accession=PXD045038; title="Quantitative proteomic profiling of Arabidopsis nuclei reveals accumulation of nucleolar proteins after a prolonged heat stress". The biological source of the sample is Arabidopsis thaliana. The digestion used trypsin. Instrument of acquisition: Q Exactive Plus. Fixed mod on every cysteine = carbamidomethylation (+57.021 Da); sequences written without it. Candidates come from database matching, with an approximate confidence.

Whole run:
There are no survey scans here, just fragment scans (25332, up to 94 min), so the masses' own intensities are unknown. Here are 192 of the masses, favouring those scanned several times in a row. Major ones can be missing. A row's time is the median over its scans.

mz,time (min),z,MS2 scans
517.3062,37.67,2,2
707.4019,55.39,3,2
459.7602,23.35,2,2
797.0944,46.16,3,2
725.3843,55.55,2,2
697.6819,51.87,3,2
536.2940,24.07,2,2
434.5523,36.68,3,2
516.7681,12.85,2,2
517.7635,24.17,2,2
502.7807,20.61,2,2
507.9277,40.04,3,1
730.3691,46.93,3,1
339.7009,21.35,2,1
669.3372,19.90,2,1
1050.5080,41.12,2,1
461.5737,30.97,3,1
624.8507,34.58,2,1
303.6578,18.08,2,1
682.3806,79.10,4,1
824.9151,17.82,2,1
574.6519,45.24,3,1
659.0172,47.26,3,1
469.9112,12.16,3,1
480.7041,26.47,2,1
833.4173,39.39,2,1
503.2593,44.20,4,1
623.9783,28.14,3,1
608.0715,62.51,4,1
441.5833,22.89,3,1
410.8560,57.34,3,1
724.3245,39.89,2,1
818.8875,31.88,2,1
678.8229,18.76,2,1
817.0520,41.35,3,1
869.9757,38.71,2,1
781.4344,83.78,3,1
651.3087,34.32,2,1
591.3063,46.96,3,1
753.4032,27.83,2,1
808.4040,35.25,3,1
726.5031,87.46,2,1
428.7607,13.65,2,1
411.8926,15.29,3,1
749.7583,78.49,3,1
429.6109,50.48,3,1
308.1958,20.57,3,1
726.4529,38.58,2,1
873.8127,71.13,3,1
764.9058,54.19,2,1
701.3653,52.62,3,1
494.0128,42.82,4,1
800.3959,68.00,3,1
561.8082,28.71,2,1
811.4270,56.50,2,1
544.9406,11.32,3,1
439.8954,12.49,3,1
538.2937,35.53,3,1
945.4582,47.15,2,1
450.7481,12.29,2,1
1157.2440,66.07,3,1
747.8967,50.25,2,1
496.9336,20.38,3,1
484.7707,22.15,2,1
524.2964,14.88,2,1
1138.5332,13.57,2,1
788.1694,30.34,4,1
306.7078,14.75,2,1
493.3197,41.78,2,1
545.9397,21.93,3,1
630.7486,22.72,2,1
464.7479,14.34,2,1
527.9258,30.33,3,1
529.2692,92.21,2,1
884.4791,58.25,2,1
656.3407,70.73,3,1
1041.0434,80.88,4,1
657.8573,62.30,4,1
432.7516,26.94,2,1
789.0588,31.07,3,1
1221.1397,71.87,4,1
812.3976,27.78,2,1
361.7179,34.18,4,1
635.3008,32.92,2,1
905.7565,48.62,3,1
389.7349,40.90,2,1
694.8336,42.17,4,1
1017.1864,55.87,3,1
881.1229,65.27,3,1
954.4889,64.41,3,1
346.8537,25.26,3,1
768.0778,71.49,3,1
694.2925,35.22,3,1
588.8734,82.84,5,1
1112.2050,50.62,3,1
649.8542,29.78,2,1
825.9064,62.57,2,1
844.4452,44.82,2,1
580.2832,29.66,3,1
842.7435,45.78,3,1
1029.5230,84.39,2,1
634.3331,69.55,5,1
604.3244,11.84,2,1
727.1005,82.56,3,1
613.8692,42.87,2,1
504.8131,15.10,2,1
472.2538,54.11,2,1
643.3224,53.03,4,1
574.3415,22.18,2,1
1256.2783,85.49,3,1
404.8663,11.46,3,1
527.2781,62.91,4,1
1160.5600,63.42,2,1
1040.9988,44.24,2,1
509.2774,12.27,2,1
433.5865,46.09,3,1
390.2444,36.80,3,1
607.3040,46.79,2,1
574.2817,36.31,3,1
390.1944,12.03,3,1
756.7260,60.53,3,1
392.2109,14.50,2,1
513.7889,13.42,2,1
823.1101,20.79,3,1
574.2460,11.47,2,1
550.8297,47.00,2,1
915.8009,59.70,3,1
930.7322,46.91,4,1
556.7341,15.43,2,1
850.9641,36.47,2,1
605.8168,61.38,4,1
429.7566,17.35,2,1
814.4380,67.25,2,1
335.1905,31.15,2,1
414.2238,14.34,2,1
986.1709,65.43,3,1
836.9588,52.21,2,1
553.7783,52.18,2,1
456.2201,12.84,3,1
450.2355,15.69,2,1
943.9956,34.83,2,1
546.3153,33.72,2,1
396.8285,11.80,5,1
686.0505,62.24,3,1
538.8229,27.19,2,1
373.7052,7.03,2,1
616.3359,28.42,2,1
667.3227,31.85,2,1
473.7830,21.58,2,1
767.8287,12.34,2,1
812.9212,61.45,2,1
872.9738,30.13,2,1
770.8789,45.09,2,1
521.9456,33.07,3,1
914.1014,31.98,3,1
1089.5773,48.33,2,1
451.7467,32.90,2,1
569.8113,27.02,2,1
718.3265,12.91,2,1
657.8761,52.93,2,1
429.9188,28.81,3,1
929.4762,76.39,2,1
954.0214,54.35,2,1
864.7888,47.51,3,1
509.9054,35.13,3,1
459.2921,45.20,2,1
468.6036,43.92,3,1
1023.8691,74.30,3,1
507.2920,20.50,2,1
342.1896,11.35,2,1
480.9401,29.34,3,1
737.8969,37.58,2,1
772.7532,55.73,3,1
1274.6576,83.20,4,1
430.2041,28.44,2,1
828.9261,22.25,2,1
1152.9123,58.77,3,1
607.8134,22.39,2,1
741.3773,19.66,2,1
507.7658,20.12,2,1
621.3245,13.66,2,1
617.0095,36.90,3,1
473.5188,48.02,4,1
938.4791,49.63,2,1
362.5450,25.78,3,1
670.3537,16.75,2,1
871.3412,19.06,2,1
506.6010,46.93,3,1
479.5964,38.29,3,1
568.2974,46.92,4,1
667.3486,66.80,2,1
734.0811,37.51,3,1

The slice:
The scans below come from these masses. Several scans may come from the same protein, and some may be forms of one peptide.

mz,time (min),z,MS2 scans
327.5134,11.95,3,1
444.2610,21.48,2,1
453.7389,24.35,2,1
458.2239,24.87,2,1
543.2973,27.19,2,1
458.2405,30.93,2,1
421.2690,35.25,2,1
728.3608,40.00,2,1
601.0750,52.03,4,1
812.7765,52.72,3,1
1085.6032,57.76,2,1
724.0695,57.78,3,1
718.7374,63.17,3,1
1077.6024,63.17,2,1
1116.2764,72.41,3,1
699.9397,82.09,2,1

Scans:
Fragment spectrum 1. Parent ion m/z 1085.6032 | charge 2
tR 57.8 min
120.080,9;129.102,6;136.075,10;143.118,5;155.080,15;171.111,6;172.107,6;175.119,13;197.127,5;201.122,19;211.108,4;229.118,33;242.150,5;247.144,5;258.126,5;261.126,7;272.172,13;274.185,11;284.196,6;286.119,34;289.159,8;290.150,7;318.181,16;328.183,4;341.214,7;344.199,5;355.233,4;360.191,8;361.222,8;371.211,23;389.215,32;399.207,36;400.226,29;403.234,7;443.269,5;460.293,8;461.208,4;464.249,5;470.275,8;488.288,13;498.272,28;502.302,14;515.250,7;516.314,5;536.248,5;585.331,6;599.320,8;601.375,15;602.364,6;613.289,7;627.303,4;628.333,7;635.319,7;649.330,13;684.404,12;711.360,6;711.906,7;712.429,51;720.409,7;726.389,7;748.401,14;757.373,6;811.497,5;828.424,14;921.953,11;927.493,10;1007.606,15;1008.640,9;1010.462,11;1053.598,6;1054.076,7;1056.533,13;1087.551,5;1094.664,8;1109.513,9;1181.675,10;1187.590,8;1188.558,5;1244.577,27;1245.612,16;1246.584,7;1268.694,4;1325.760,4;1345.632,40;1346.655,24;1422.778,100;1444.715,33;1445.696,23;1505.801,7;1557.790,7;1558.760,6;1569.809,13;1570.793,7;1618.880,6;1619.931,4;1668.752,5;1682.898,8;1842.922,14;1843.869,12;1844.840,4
Peptide: VFAAVLM(ox)PGSSSPVVPVIEVR, high
Source protein: Heat shock 70 kDa protein 8 (HSP70-8, Q9SKY8)
Annotation:
120.080	imm(F)
175.119	y1+
242.150	int AAV
247.144	b2+
274.185	y2+
284.196	int AVL
290.150	int FAA
318.181	b3+
355.233	int AAVL
360.191	int VLM(ox)
361.222	a4+
371.211	b4-H2O+
389.215	b4+
403.234	y3+
460.293	a5+
470.275	b5-H2O+
488.288	b5+
516.314	y4+
601.375	b6+
684.404	b7-CH4SO+
711.906	y14++
712.429	y6+
720.409	a7+
748.401	b7+
811.497	y7+
1007.606	y9+
1053.598	precursor-CH4SO++
1094.664	y10+
1181.675	y11+
1325.760	y13+
1422.778	y14+
1569.809	y15+
1682.898	y16+

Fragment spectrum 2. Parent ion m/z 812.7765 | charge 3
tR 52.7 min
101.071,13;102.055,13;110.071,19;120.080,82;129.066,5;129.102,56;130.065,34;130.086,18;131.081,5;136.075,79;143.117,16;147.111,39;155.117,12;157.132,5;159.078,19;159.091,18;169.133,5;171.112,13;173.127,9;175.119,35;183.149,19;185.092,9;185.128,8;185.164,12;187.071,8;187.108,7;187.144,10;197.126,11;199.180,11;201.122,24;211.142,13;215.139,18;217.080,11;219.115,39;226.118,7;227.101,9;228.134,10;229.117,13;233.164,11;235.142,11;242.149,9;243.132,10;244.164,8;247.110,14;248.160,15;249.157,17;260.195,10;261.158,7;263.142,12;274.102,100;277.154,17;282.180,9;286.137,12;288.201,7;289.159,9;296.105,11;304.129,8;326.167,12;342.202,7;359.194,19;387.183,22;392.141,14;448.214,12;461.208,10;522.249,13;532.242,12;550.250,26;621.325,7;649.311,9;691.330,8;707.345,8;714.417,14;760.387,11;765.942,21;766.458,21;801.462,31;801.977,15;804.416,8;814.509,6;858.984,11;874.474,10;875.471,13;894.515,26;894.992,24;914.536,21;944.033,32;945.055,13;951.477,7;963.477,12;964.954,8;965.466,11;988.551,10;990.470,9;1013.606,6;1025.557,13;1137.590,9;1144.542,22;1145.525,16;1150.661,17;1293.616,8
Peptide: TGDLYVADAPLGLHVISPAGGLATK, high
Source protein: Protein STRICTOSIDINE SYNTHASE-LIKE 12 (SSL12, P94111)
Annotation:
110.071	imm(H)
129.102	y1-H2O+
130.086	y1-NH3+
131.081	a2+
136.075	imm(Y)
147.111	y1+
159.078	b2+
226.118	int PAG
228.134	int GGL
242.149	int GLA
248.160	y2+
274.102	b3+
282.180	int APL
286.137	int GDL
359.194	a4+
387.183	b4+
532.242	b5-H2O+
550.250	b5+
621.325	a6+
649.311	b6+
714.417	y8+
765.942	y16++
801.462	y9+
858.984	y18++
894.515	y19++
914.536	y10+
944.033	y20++
1013.606	y11+
1025.557	y21++
1150.661	y12+

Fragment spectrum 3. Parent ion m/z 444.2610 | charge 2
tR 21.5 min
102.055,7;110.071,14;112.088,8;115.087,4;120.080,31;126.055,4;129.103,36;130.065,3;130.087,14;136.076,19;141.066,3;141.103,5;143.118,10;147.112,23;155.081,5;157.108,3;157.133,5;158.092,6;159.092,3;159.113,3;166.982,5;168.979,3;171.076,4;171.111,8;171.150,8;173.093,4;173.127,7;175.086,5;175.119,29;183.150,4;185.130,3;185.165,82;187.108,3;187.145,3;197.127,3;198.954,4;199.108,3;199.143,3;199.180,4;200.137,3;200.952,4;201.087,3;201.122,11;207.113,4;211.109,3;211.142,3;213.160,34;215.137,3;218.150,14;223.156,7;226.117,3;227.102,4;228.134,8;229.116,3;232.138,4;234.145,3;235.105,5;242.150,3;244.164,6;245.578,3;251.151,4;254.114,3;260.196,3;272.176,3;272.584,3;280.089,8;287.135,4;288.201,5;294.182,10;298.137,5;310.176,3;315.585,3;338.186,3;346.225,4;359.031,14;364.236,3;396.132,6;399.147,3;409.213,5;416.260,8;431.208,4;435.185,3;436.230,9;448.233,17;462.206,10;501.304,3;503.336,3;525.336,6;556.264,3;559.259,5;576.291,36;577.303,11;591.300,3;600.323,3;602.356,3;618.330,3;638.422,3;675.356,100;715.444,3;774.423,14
Peptide: LVVQCLR, high
Source protein: Heat shock 70 kDa protein 8 (HSP70-8, Q9SKY8)
Annotation:
112.088	imm(R-NH3)
157.108	y1-H2O+
158.092	y1-NH3+
175.119	y1+
185.165	a2+
213.160	b2+
288.201	y2+
338.186	y5++
431.208	y3-NH3+
448.233	y3+
559.259	y4-NH3+
576.291	y4+
600.323	b5+
675.356	y5+
774.423	y6+

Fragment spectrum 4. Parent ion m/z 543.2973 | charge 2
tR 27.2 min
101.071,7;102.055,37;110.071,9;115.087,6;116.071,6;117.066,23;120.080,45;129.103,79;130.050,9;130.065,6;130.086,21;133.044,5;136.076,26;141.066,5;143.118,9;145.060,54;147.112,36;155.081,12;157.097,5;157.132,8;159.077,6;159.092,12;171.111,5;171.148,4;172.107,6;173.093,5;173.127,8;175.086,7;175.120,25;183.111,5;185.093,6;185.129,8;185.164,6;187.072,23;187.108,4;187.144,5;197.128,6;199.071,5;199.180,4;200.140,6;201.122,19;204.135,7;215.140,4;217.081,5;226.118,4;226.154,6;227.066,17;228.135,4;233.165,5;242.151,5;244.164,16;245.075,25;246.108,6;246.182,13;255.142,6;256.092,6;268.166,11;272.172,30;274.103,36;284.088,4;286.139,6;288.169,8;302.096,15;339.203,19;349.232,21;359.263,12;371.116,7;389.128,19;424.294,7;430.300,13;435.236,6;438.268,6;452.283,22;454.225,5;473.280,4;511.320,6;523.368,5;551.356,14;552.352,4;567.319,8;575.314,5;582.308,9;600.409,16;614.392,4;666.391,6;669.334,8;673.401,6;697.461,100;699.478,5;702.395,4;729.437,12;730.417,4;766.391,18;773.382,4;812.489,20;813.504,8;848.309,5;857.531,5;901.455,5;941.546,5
Peptide: SGEDPGLALVK, high
Source protein: transaldolase (At1g12230, F4IC59)
Annotation:
102.055	imm(E)
117.066	a2+
129.103	y1-H2O+
130.086	y1-NH3+
145.060	b2+
147.112	y1+
242.151	int GLA
246.108	a3+
246.182	y2+
256.092	b3-H2O+
268.166	int PGL
274.103	b3+
284.088	int GED-H2O
302.096	int GED
339.203	int PGLA
349.232	y7++
359.263	y3+
371.116	b4-H2O+
389.128	b4+
430.300	y4+
452.283	int PGLAL
551.356	int PGLALV
600.409	y6+
697.461	y7+
812.489	y8+
941.546	y9+

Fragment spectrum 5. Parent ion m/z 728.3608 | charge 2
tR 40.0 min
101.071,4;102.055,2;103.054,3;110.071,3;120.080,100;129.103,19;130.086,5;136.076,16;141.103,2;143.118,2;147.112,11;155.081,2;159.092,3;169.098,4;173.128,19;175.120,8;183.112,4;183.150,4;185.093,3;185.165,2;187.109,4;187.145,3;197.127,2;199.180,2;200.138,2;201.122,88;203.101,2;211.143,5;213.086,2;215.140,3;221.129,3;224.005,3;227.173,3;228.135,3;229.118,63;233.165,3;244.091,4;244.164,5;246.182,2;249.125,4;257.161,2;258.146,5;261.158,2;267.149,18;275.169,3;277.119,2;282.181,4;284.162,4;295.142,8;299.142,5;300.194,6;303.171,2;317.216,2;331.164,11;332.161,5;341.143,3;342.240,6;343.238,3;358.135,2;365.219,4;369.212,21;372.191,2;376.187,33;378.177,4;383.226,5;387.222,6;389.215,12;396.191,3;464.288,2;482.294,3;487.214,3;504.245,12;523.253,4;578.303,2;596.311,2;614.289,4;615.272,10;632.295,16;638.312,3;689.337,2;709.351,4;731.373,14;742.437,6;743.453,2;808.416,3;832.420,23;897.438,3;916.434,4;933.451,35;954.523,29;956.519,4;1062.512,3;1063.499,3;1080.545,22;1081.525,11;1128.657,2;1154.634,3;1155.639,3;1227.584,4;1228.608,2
Peptide: DLFFTTVQDNQK, high
Source protein: Heat shock 70 kDa protein 8 (HSP70-8, Q9SKY8)
Annotation:
101.071	imm(Q)
120.080	imm(F)
129.103	y1-H2O+
130.086	y1-NH3+
147.112	y1+
185.093	int TT-H2O
200.138	int VQ-CO
201.122	a2+
203.101	int TT
221.129	int FT-CO
228.135	int VQ
229.118	b2+
233.165	int LF-CO
244.091	int QD
249.125	int FT
257.161	y2-H2O+
258.146	y2-NH3+
261.158	int LF
267.149	int FF-CO
275.169	y2+
295.142	int FF
358.135	int QDN
372.191	y3-NH3+
376.187	b3+
389.215	y3+
396.191	int FFT
487.214	y4-NH3+
504.245	y4+
523.253	b4+
614.289	y5-H2O+
615.272	y5-NH3+
632.295	y5+
731.373	y6+
832.420	y7+
916.434	y8-NH3+
933.451	y8+
1062.512	y9-H2O+
1063.499	y9-NH3+
1080.545	y9+
1227.584	y10+

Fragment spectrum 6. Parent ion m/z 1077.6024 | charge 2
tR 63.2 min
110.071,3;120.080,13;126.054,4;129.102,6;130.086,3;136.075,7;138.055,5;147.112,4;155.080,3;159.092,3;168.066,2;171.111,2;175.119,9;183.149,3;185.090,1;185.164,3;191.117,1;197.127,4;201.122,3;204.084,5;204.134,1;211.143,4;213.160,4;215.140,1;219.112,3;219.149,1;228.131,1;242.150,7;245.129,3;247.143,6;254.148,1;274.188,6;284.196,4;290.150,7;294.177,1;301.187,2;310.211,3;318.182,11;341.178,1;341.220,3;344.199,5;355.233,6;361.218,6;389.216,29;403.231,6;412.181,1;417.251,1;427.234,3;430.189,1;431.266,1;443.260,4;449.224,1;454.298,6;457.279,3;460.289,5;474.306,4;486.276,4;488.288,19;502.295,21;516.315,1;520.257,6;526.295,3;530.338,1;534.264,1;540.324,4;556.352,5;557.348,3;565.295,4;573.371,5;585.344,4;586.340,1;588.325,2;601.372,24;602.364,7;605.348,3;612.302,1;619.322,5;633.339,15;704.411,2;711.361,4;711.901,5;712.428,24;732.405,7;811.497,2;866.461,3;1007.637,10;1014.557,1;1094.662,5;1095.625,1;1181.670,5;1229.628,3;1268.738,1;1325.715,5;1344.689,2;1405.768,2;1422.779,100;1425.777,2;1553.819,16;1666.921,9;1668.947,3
Relative to scan 1, the neutral mass is about 16.00 Da lighter. Shared peaks include scan 1's y3+, y4+, y6+, y7+, y10+, y11+, y14+ and y14++. Shifted by that mass: that scan's b7+ to 732.405, y15+ to 1553.819, y16+ to 1666.921.
Peptide: VFAAVLMPGSSSPVVPVIEVR, high
Source protein: Heat shock 70 kDa protein 8 (HSP70-8, Q9SKY8)
Annotation:
120.080	imm(F)
155.080	int PG
171.111	int AV
175.119	y1+
185.090	int SP
185.164	int VL-CO
191.117	int FA-CO
197.127	int PV
213.160	int VL
219.112	int FA
219.149	a2+
242.150	int AAV
247.143	b2+
274.188	y2+
284.196	int AVL
290.150	int FAA
310.211	int PVI
318.182	b3+
344.199	int VLM
355.233	int AAVL
389.216	b4+
403.231	y3+
460.289	a5+
488.288	b5+
516.315	y4+
601.372	b6+
711.901	y14++
712.428	y6+
732.405	b7+
811.497	y7+
1007.637	y9+
1094.662	y10+
1181.670	y11+
1268.738	y12+
1325.715	b14-H2O+
1405.768	y14-NH3+
1422.779	y14+
1553.819	y15+
1666.921	y16+

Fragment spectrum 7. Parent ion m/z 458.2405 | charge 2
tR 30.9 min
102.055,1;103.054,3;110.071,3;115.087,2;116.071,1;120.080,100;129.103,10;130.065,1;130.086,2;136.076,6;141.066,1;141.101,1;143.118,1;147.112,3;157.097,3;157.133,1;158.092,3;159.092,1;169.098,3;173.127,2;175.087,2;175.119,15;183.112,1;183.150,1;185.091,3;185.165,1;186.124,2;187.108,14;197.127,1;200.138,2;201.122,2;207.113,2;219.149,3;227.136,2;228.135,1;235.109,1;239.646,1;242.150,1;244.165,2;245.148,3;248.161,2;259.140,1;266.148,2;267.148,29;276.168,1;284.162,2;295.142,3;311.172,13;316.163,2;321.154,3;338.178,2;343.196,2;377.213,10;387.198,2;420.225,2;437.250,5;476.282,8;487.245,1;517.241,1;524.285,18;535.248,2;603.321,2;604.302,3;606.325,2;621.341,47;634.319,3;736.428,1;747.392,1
Peptide: FFPSVYR, high
Source protein: Sugar transport protein 1 (STP1, P23586)
Annotation:
120.080	imm(F)
136.076	imm(Y)
157.097	int PS-CO
158.092	y1-NH3+
169.098	int SV-H2O
175.119	y1+
185.091	int PS
187.108	int SV
266.148	int PSV-H2O
267.148	a2+
284.162	int PSV
295.142	b2+
311.172	y5++
321.154	y2-NH3+
338.178	y2+
420.225	y3-NH3+
437.250	y3+
524.285	y4+
603.321	y5-H2O+
604.302	y5-NH3+
621.341	y5+
Another precursor seems to contribute: FSGKDVIFVTTR, 3+, precursor 457.25. Ions: b2+ 235.109, y2+ 276.168, y3+ 377.213, y4+ 476.282, b5+ 535.248, b6+ 634.319

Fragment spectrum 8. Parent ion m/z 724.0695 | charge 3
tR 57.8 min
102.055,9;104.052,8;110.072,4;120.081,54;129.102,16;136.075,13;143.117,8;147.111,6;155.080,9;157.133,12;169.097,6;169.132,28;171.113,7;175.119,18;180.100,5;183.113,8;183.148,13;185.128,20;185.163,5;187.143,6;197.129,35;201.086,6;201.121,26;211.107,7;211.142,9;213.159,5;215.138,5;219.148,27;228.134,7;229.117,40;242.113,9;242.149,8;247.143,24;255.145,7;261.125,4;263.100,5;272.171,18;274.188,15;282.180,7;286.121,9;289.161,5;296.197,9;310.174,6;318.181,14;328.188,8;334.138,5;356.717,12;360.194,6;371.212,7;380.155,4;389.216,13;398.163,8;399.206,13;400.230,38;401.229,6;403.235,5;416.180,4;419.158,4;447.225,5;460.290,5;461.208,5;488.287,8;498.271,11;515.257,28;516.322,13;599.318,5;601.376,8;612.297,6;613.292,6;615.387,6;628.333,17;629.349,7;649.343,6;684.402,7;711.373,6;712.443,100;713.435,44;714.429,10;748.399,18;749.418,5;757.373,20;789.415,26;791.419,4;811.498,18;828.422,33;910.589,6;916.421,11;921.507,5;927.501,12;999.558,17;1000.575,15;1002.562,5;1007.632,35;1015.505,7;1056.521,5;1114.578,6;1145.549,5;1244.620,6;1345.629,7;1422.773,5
Same neutral mass as scan 1, at another charge and at about the same time. Recurring here: that scan's b7+, y1+, y2+, y3+, y4+, y6+, y7+ and y14+.
Peptide: VFAAVLM(ox)PGSSSPVVPVIEVR, high
Source protein: Heat shock 70 kDa protein 8 (HSP70-8, Q9SKY8)
Annotation:
102.055	imm(E)
104.052	imm(M)
120.081	imm(F)
175.119	y1+
219.148	a2+
242.113	int PGS
242.149	int AAV
247.143	b2+
274.188	y2+
296.197	int PVV
318.181	b3+
356.717	y6++
360.194	int VLM(ox)
371.212	b4-H2O+
389.216	b4+
403.235	y3+
416.180	int PGSSS
460.290	a5+
488.287	b5+
516.322	y4+
601.376	b6+
615.387	y5+
712.443	y6+
748.399	b7+
811.498	y7+
910.589	y8+
1007.632	y9+
1145.549	b12-H2O+
1422.773	y14+
Another precursor seems to contribute: EVVPGMIVTGMEVAEIDGAPR, 3+, precursor 724.04. Ions: b2+ 229.117, y2+ 272.171, b3+ 328.188, y4+ 400.230, y5+ 515.257, y8+ 828.422

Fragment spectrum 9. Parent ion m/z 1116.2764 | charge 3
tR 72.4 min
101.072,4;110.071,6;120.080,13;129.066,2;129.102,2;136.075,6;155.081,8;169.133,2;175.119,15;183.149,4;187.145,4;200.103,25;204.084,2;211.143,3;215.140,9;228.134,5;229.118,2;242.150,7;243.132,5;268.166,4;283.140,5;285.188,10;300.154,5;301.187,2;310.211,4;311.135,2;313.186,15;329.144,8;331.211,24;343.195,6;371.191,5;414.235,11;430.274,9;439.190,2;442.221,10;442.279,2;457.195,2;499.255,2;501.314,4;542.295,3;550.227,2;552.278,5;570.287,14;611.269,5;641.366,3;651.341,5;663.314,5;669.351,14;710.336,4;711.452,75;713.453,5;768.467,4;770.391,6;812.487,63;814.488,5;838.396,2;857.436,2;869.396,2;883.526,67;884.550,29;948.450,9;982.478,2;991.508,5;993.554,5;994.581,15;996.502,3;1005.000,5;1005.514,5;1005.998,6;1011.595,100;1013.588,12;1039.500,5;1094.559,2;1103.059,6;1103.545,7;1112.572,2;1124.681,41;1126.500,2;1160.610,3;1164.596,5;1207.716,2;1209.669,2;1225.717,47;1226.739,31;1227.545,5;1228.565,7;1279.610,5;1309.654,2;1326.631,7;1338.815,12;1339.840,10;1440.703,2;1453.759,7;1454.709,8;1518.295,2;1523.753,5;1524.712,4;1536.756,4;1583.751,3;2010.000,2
Peptide: GAALEGAVTSGIHDPFGSLDLLTIQATPLAVGVR, high
Source protein: Heat shock 70 kDa protein 8 (HSP70-8, Q9SKY8)
Annotation:
101.072	a2+
110.071	imm(H)
120.080	imm(F)
129.066	b2+
175.119	y1+
183.149	int PL-CO
187.145	int LT-CO
200.103	b3+
211.143	int PL
215.140	int LT
228.134	int GAV
229.118	int LD
242.150	int IQ
243.132	int LE
300.154	int LEG
313.186	b4+
331.211	y3+
343.195	int TIQ
371.191	int ALEG
414.235	a5+
430.274	y4+
442.221	b5+
442.279	y9++
499.255	b6+
501.314	y5+
542.295	a7+
552.278	b7-H2O+
570.287	b7+
651.341	b8-H2O+
669.351	b8+
711.452	y7+
770.391	b9+
812.487	y8+
857.436	b10+
883.526	y9+
948.450	b20++
994.581	y10-NH3+
1005.000	b21++
1011.595	y10+
1103.059	b23-H2O++
1124.681	y11+
1164.596	b13+
1207.716	y12-H2O+
1225.717	y12+
1279.610	b14+
1309.654	b27-H2O++
1338.815	y13+
1523.753	b16+

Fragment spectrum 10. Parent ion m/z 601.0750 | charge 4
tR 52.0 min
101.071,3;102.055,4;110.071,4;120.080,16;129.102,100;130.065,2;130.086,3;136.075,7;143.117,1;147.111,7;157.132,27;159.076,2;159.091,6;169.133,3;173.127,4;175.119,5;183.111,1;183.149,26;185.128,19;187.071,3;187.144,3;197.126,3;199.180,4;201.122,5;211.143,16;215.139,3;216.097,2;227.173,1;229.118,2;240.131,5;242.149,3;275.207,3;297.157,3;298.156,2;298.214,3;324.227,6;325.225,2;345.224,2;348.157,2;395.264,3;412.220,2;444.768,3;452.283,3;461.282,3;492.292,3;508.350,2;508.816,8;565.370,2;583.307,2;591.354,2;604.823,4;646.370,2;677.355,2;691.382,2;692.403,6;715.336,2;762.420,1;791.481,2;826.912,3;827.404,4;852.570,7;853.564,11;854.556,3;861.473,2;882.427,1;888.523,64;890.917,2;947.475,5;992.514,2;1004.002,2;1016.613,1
Peptide: AILPILQAEEDERFVSEWKK, high
Source protein: NADH dehydrogenase [ubiquinone] 1 alpha subcomplex subunit 13-B (At2g33220, O49313)
Annotation:
101.071	imm(Q)
102.055	imm(E)
120.080	imm(F)
129.102	y1-H2O+
130.086	y1-NH3+
147.111	y1+
157.132	a2+
159.091	imm(W)
185.128	b2+
275.207	y2+
298.214	b3+
324.227	int ILP
395.264	b4+
452.283	int PILQ
461.282	y3+
508.350	b5+
604.823	y9++
677.355	y5+
826.912	y13++
882.427	y14-NH3++
890.917	y14++
947.475	y15++
1004.002	y16++

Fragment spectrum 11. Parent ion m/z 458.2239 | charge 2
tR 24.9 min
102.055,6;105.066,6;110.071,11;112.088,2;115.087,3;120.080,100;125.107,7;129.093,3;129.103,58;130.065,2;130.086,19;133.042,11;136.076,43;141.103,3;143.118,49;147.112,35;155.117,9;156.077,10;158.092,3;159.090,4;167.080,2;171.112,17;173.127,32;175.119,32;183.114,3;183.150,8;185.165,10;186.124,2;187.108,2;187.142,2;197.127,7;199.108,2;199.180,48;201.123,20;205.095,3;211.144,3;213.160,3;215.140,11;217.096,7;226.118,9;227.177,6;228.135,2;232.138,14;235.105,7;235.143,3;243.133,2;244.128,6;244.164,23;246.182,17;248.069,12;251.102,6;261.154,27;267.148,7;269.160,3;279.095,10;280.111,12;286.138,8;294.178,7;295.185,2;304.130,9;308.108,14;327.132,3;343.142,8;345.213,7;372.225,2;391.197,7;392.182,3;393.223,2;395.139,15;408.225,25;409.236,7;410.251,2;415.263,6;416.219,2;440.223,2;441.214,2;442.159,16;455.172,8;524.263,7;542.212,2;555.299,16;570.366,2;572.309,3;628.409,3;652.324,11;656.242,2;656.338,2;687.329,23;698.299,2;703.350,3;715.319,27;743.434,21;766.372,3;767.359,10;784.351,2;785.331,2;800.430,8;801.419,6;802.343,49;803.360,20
Peptide: LSCFFNK, high
Source protein: transaldolase (At1g12230, F4IC59)
Annotation:
120.080	imm(F)
129.103	y1-H2O+
130.086	y1-NH3+
133.042	imm(C(cam))
147.112	y1+
173.127	a2+
183.114	b2-H2O+
201.123	b2+
244.128	y2-NH3+
261.154	y2+
343.142	b3-H2O+
391.197	y3-NH3+
395.139	int SCF
408.225	y3+
455.172	int CFF
698.299	y5-NH3+
715.319	y5+
785.331	y6-NH3+
802.343	y6+

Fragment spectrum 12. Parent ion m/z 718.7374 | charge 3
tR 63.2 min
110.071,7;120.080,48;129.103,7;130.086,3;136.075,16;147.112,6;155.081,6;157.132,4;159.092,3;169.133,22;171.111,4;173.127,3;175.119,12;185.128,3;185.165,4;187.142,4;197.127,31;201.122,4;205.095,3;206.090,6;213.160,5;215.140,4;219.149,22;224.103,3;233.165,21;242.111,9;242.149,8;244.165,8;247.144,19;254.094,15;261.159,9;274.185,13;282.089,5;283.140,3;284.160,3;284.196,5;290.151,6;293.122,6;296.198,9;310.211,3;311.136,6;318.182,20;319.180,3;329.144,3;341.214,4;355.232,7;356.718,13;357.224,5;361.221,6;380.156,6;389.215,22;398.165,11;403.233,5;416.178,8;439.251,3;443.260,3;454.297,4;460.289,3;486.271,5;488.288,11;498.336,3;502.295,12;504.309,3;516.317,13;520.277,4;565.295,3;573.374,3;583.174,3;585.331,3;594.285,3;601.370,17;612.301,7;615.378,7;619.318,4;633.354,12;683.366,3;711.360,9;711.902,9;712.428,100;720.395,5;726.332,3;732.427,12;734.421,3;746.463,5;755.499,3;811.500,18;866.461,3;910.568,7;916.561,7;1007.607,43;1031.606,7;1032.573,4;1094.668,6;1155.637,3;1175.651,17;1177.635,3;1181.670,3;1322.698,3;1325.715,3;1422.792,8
Same neutral mass as scan 6, at another charge and at about the same time. The peaks in common include scan 6's y3+, y4+, y6+, y7+, y10+, y11+, y14+ and y14++.
Peptide: VFAAVLMPGSSSPVVPVIEVR, high
Source protein: Heat shock 70 kDa protein 8 (HSP70-8, Q9SKY8)
Annotation:
120.080	imm(F)
155.081	int PG
169.133	int PV-CO
171.111	int AV
175.119	y1+
185.165	int VL-CO
197.127	int PV
213.160	int VL
219.149	a2+
224.103	int PGS-H2O
242.111	int PGS
242.149	int AAV
247.144	b2+
274.185	y2+
284.160	int SPV
284.196	int AVL
290.151	int FAA
296.198	int PVV
310.211	int PVI
318.182	b3+
329.144	int PGSS
355.232	int AAVL
356.718	y6++
361.221	a4+
389.215	b4+
403.233	y3+
416.178	int PGSSS
439.251	int PVIE
460.289	a5+
488.288	b5+
504.309	y9++
516.317	y4+
573.374	a6+
601.370	b6+
615.378	y5+
711.902	y14++
712.428	y6+
811.500	y7+
910.568	y8+
1007.607	y9+
1094.668	y10+
1181.670	y11+
1325.715	b14-H2O+
1422.792	y14+

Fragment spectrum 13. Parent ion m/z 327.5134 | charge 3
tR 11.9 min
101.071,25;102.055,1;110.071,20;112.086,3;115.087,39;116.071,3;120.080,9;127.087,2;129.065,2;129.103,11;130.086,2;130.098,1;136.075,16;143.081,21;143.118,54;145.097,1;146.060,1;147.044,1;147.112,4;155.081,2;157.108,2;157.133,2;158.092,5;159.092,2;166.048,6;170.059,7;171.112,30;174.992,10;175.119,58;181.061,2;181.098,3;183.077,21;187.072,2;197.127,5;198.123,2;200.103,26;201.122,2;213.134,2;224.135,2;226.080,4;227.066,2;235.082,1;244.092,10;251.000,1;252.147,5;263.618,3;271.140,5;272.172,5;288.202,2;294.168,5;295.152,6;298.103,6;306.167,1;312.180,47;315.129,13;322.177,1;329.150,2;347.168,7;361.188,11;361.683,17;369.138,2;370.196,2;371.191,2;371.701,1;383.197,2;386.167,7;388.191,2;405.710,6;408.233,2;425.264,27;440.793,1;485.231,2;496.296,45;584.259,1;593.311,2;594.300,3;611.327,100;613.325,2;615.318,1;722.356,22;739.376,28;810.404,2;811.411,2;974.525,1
Peptide: VAAQDAIHR, high
Source protein: Heat shock 70 kDa protein 8 (HSP70-8, Q9SKY8)
Annotation:
101.071	imm(Q)
110.071	imm(H)
112.086	imm(R-NH3)
115.087	int AA-CO
143.081	int AA
143.118	a2+
157.108	y1-H2O+
158.092	y1-NH3+
171.112	b2+
175.119	y1+
187.072	int DA
200.103	int AQ
213.134	y3++
224.135	b3-H2O+
244.092	int QD
271.140	int AAQ
294.168	y2-H2O+
295.152	y2-NH3+
306.167	y5++
312.180	y2+
315.129	int AQD
361.188	y6-H2O++
361.683	y6-NH3++
370.196	y6++
386.167	int AAQD
405.710	y7++
408.233	y3-NH3+
425.264	y3+
485.231	b5+
496.296	y4+
593.311	y5-H2O+
594.300	y5-NH3+
611.327	y5+
722.356	y6-NH3+
739.376	y6+

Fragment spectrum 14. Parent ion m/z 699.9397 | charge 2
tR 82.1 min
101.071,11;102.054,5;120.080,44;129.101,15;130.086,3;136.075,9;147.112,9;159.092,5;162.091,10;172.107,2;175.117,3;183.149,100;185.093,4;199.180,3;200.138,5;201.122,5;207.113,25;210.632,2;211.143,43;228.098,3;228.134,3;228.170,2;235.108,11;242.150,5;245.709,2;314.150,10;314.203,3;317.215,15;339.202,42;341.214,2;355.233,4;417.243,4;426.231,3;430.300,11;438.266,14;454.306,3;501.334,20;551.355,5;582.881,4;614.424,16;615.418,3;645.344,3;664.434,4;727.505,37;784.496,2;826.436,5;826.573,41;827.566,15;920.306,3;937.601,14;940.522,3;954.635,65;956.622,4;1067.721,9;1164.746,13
Peptide: FSPIQVLIALGLK, high
Source protein: Protein STRICTOSIDINE SYNTHASE-LIKE 12 (SSL12, P94111)
Annotation:
101.071	imm(Q)
120.080	imm(F)
129.101	y1-H2O+
130.086	y1-NH3+
147.112	y1+
183.149	int PI-CO
185.093	int SP
200.138	int QV-CO
207.113	a2+
211.143	int PI
228.134	int QV
235.108	b2+
242.150	int IQ
314.150	b3-H2O+
317.215	y3+
339.202	int PIQ
355.233	int IALG
426.231	int SPIQ
430.300	y4+
501.334	y5+
551.355	int PIQVL
582.881	y11++
614.424	y6+
664.434	int PIQVLI
727.505	y7+
826.573	y8+
937.601	y9-NH3+
954.635	y9+
1067.721	y10+

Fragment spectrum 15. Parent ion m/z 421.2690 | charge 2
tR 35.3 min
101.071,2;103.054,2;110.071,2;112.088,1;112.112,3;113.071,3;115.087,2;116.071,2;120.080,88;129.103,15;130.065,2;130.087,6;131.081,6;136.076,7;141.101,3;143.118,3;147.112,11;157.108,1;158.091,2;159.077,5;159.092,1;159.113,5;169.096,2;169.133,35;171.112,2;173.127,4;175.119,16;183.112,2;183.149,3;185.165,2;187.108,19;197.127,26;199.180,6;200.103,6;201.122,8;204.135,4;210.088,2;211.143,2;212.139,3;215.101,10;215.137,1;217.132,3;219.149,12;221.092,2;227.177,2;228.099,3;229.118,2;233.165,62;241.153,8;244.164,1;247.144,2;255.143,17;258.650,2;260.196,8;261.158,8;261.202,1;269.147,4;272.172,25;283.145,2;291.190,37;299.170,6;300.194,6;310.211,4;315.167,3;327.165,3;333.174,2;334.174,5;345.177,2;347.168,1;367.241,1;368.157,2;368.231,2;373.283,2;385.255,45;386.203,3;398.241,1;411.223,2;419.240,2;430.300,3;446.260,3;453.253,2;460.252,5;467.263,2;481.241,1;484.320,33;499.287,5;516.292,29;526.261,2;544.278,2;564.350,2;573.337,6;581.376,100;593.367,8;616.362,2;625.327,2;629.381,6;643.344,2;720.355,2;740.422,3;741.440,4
Peptide: FIPVIPR, medium
Source protein: Heat shock 70 kDa protein 8 (HSP70-8, Q9SKY8), if the peptide is right
Annotation:
112.088	imm(R-NH3)
120.080	imm(F)
157.108	y1-H2O+
158.091	y1-NH3+
169.133	int PV-CO
175.119	y1+
183.149	int IP-CO
197.127	int PV
211.143	int IP
233.165	a2+
255.143	y2-NH3+
261.158	b2+
272.172	y2+
291.190	y5++
310.211	int IPV
367.241	y3-H2O+
368.231	y3-NH3+
385.255	y3+
484.320	y4+
564.350	y5-NH3+
581.376	y5+

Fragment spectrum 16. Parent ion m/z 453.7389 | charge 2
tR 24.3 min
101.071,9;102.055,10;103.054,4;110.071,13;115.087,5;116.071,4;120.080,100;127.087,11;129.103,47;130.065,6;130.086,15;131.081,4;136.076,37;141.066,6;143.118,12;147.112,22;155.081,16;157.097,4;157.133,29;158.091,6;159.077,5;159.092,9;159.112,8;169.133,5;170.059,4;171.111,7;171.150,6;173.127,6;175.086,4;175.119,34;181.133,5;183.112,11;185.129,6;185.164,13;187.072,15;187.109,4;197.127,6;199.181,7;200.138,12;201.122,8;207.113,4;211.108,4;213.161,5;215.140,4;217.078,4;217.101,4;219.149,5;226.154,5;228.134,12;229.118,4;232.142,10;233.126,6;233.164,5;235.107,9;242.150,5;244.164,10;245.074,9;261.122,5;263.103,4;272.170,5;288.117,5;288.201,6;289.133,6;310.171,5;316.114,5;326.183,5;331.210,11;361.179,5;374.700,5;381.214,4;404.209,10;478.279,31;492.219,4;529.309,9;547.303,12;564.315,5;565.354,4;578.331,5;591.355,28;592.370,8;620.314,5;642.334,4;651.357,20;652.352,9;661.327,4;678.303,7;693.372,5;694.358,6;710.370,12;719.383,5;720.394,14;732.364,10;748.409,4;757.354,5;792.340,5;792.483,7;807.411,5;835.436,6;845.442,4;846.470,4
Peptide: TGPSLEFR, fairly high
Source protein: AT5g05990/K18J17_19 (At5g05990, Q9FI87)
Annotation:
102.055	imm(E)
120.080	imm(F)
131.081	a2+
141.066	b2-H2O+
158.091	y1-NH3+
159.077	b2+
175.119	y1+
228.134	a3+
326.183	y5++
374.700	y6++
564.315	y4+
651.357	y5+
732.364	b7+
748.409	y6+

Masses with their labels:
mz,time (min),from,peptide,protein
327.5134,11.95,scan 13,VAAQDAIHR,HSP70-8
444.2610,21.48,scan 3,LVVQCLR,HSP70-8
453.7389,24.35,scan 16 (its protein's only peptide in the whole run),TGPSLEFR,AT5g05990/K18J17_19 (Q9FI87) (rests on one peptide)
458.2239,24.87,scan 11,LSCFFNK,transaldolase (F4IC59)
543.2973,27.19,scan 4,SGEDPGLALVK,transaldolase (F4IC59)
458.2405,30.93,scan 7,FFPSVYR,STP1
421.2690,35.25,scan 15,FIPVIPR (uncertain),"HSP70-8, if the peptide is right"
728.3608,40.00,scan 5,DLFFTTVQDNQK,HSP70-8
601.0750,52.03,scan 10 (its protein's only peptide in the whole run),AILPILQAEEDERFVSEWKK,At2g33220 (rests on one peptide)
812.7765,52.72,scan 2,TGDLYVADAPLGLHVISPAGGLATK,SSL12
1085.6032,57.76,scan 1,VFAAVLM(ox)PGSSSPVVPVIEVR,HSP70-8
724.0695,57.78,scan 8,VFAAVLM(ox)PGSSSPVVPVIEVR,HSP70-8
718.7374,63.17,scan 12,VFAAVLMPGSSSPVVPVIEVR,HSP70-8
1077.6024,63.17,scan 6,VFAAVLMPGSSSPVVPVIEVR,HSP70-8
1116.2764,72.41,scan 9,GAALEGAVTSGIHDPFGSLDLLTIQATPLAVGVR,HSP70-8
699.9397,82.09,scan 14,FSPIQVLIALGLK,SSL12

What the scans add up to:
- Scans 1, 3, 5, 6, 8, 9, 12 and 13: 5 peptides of Heat shock 70 kDa protein 8 (HSP70-8, Q9SKY8). These scans cover residues 288-296, 338-344, 394-427, 448-459 and 511-531 of its 563 residues. Scan 15 may belong here too.
- Scans 2 and 14: 2 peptides of Protein STRICTOSIDINE SYNTHASE-LIKE 12 (SSL12, P94111). These scans cover residues 108-132 and 166-178 of its 335 residues.
- Scans 4 and 11: 2 peptides of transaldolase (At1g12230, F4IC59). These scans cover residues 161-167 and 292-302 of its 427 residues.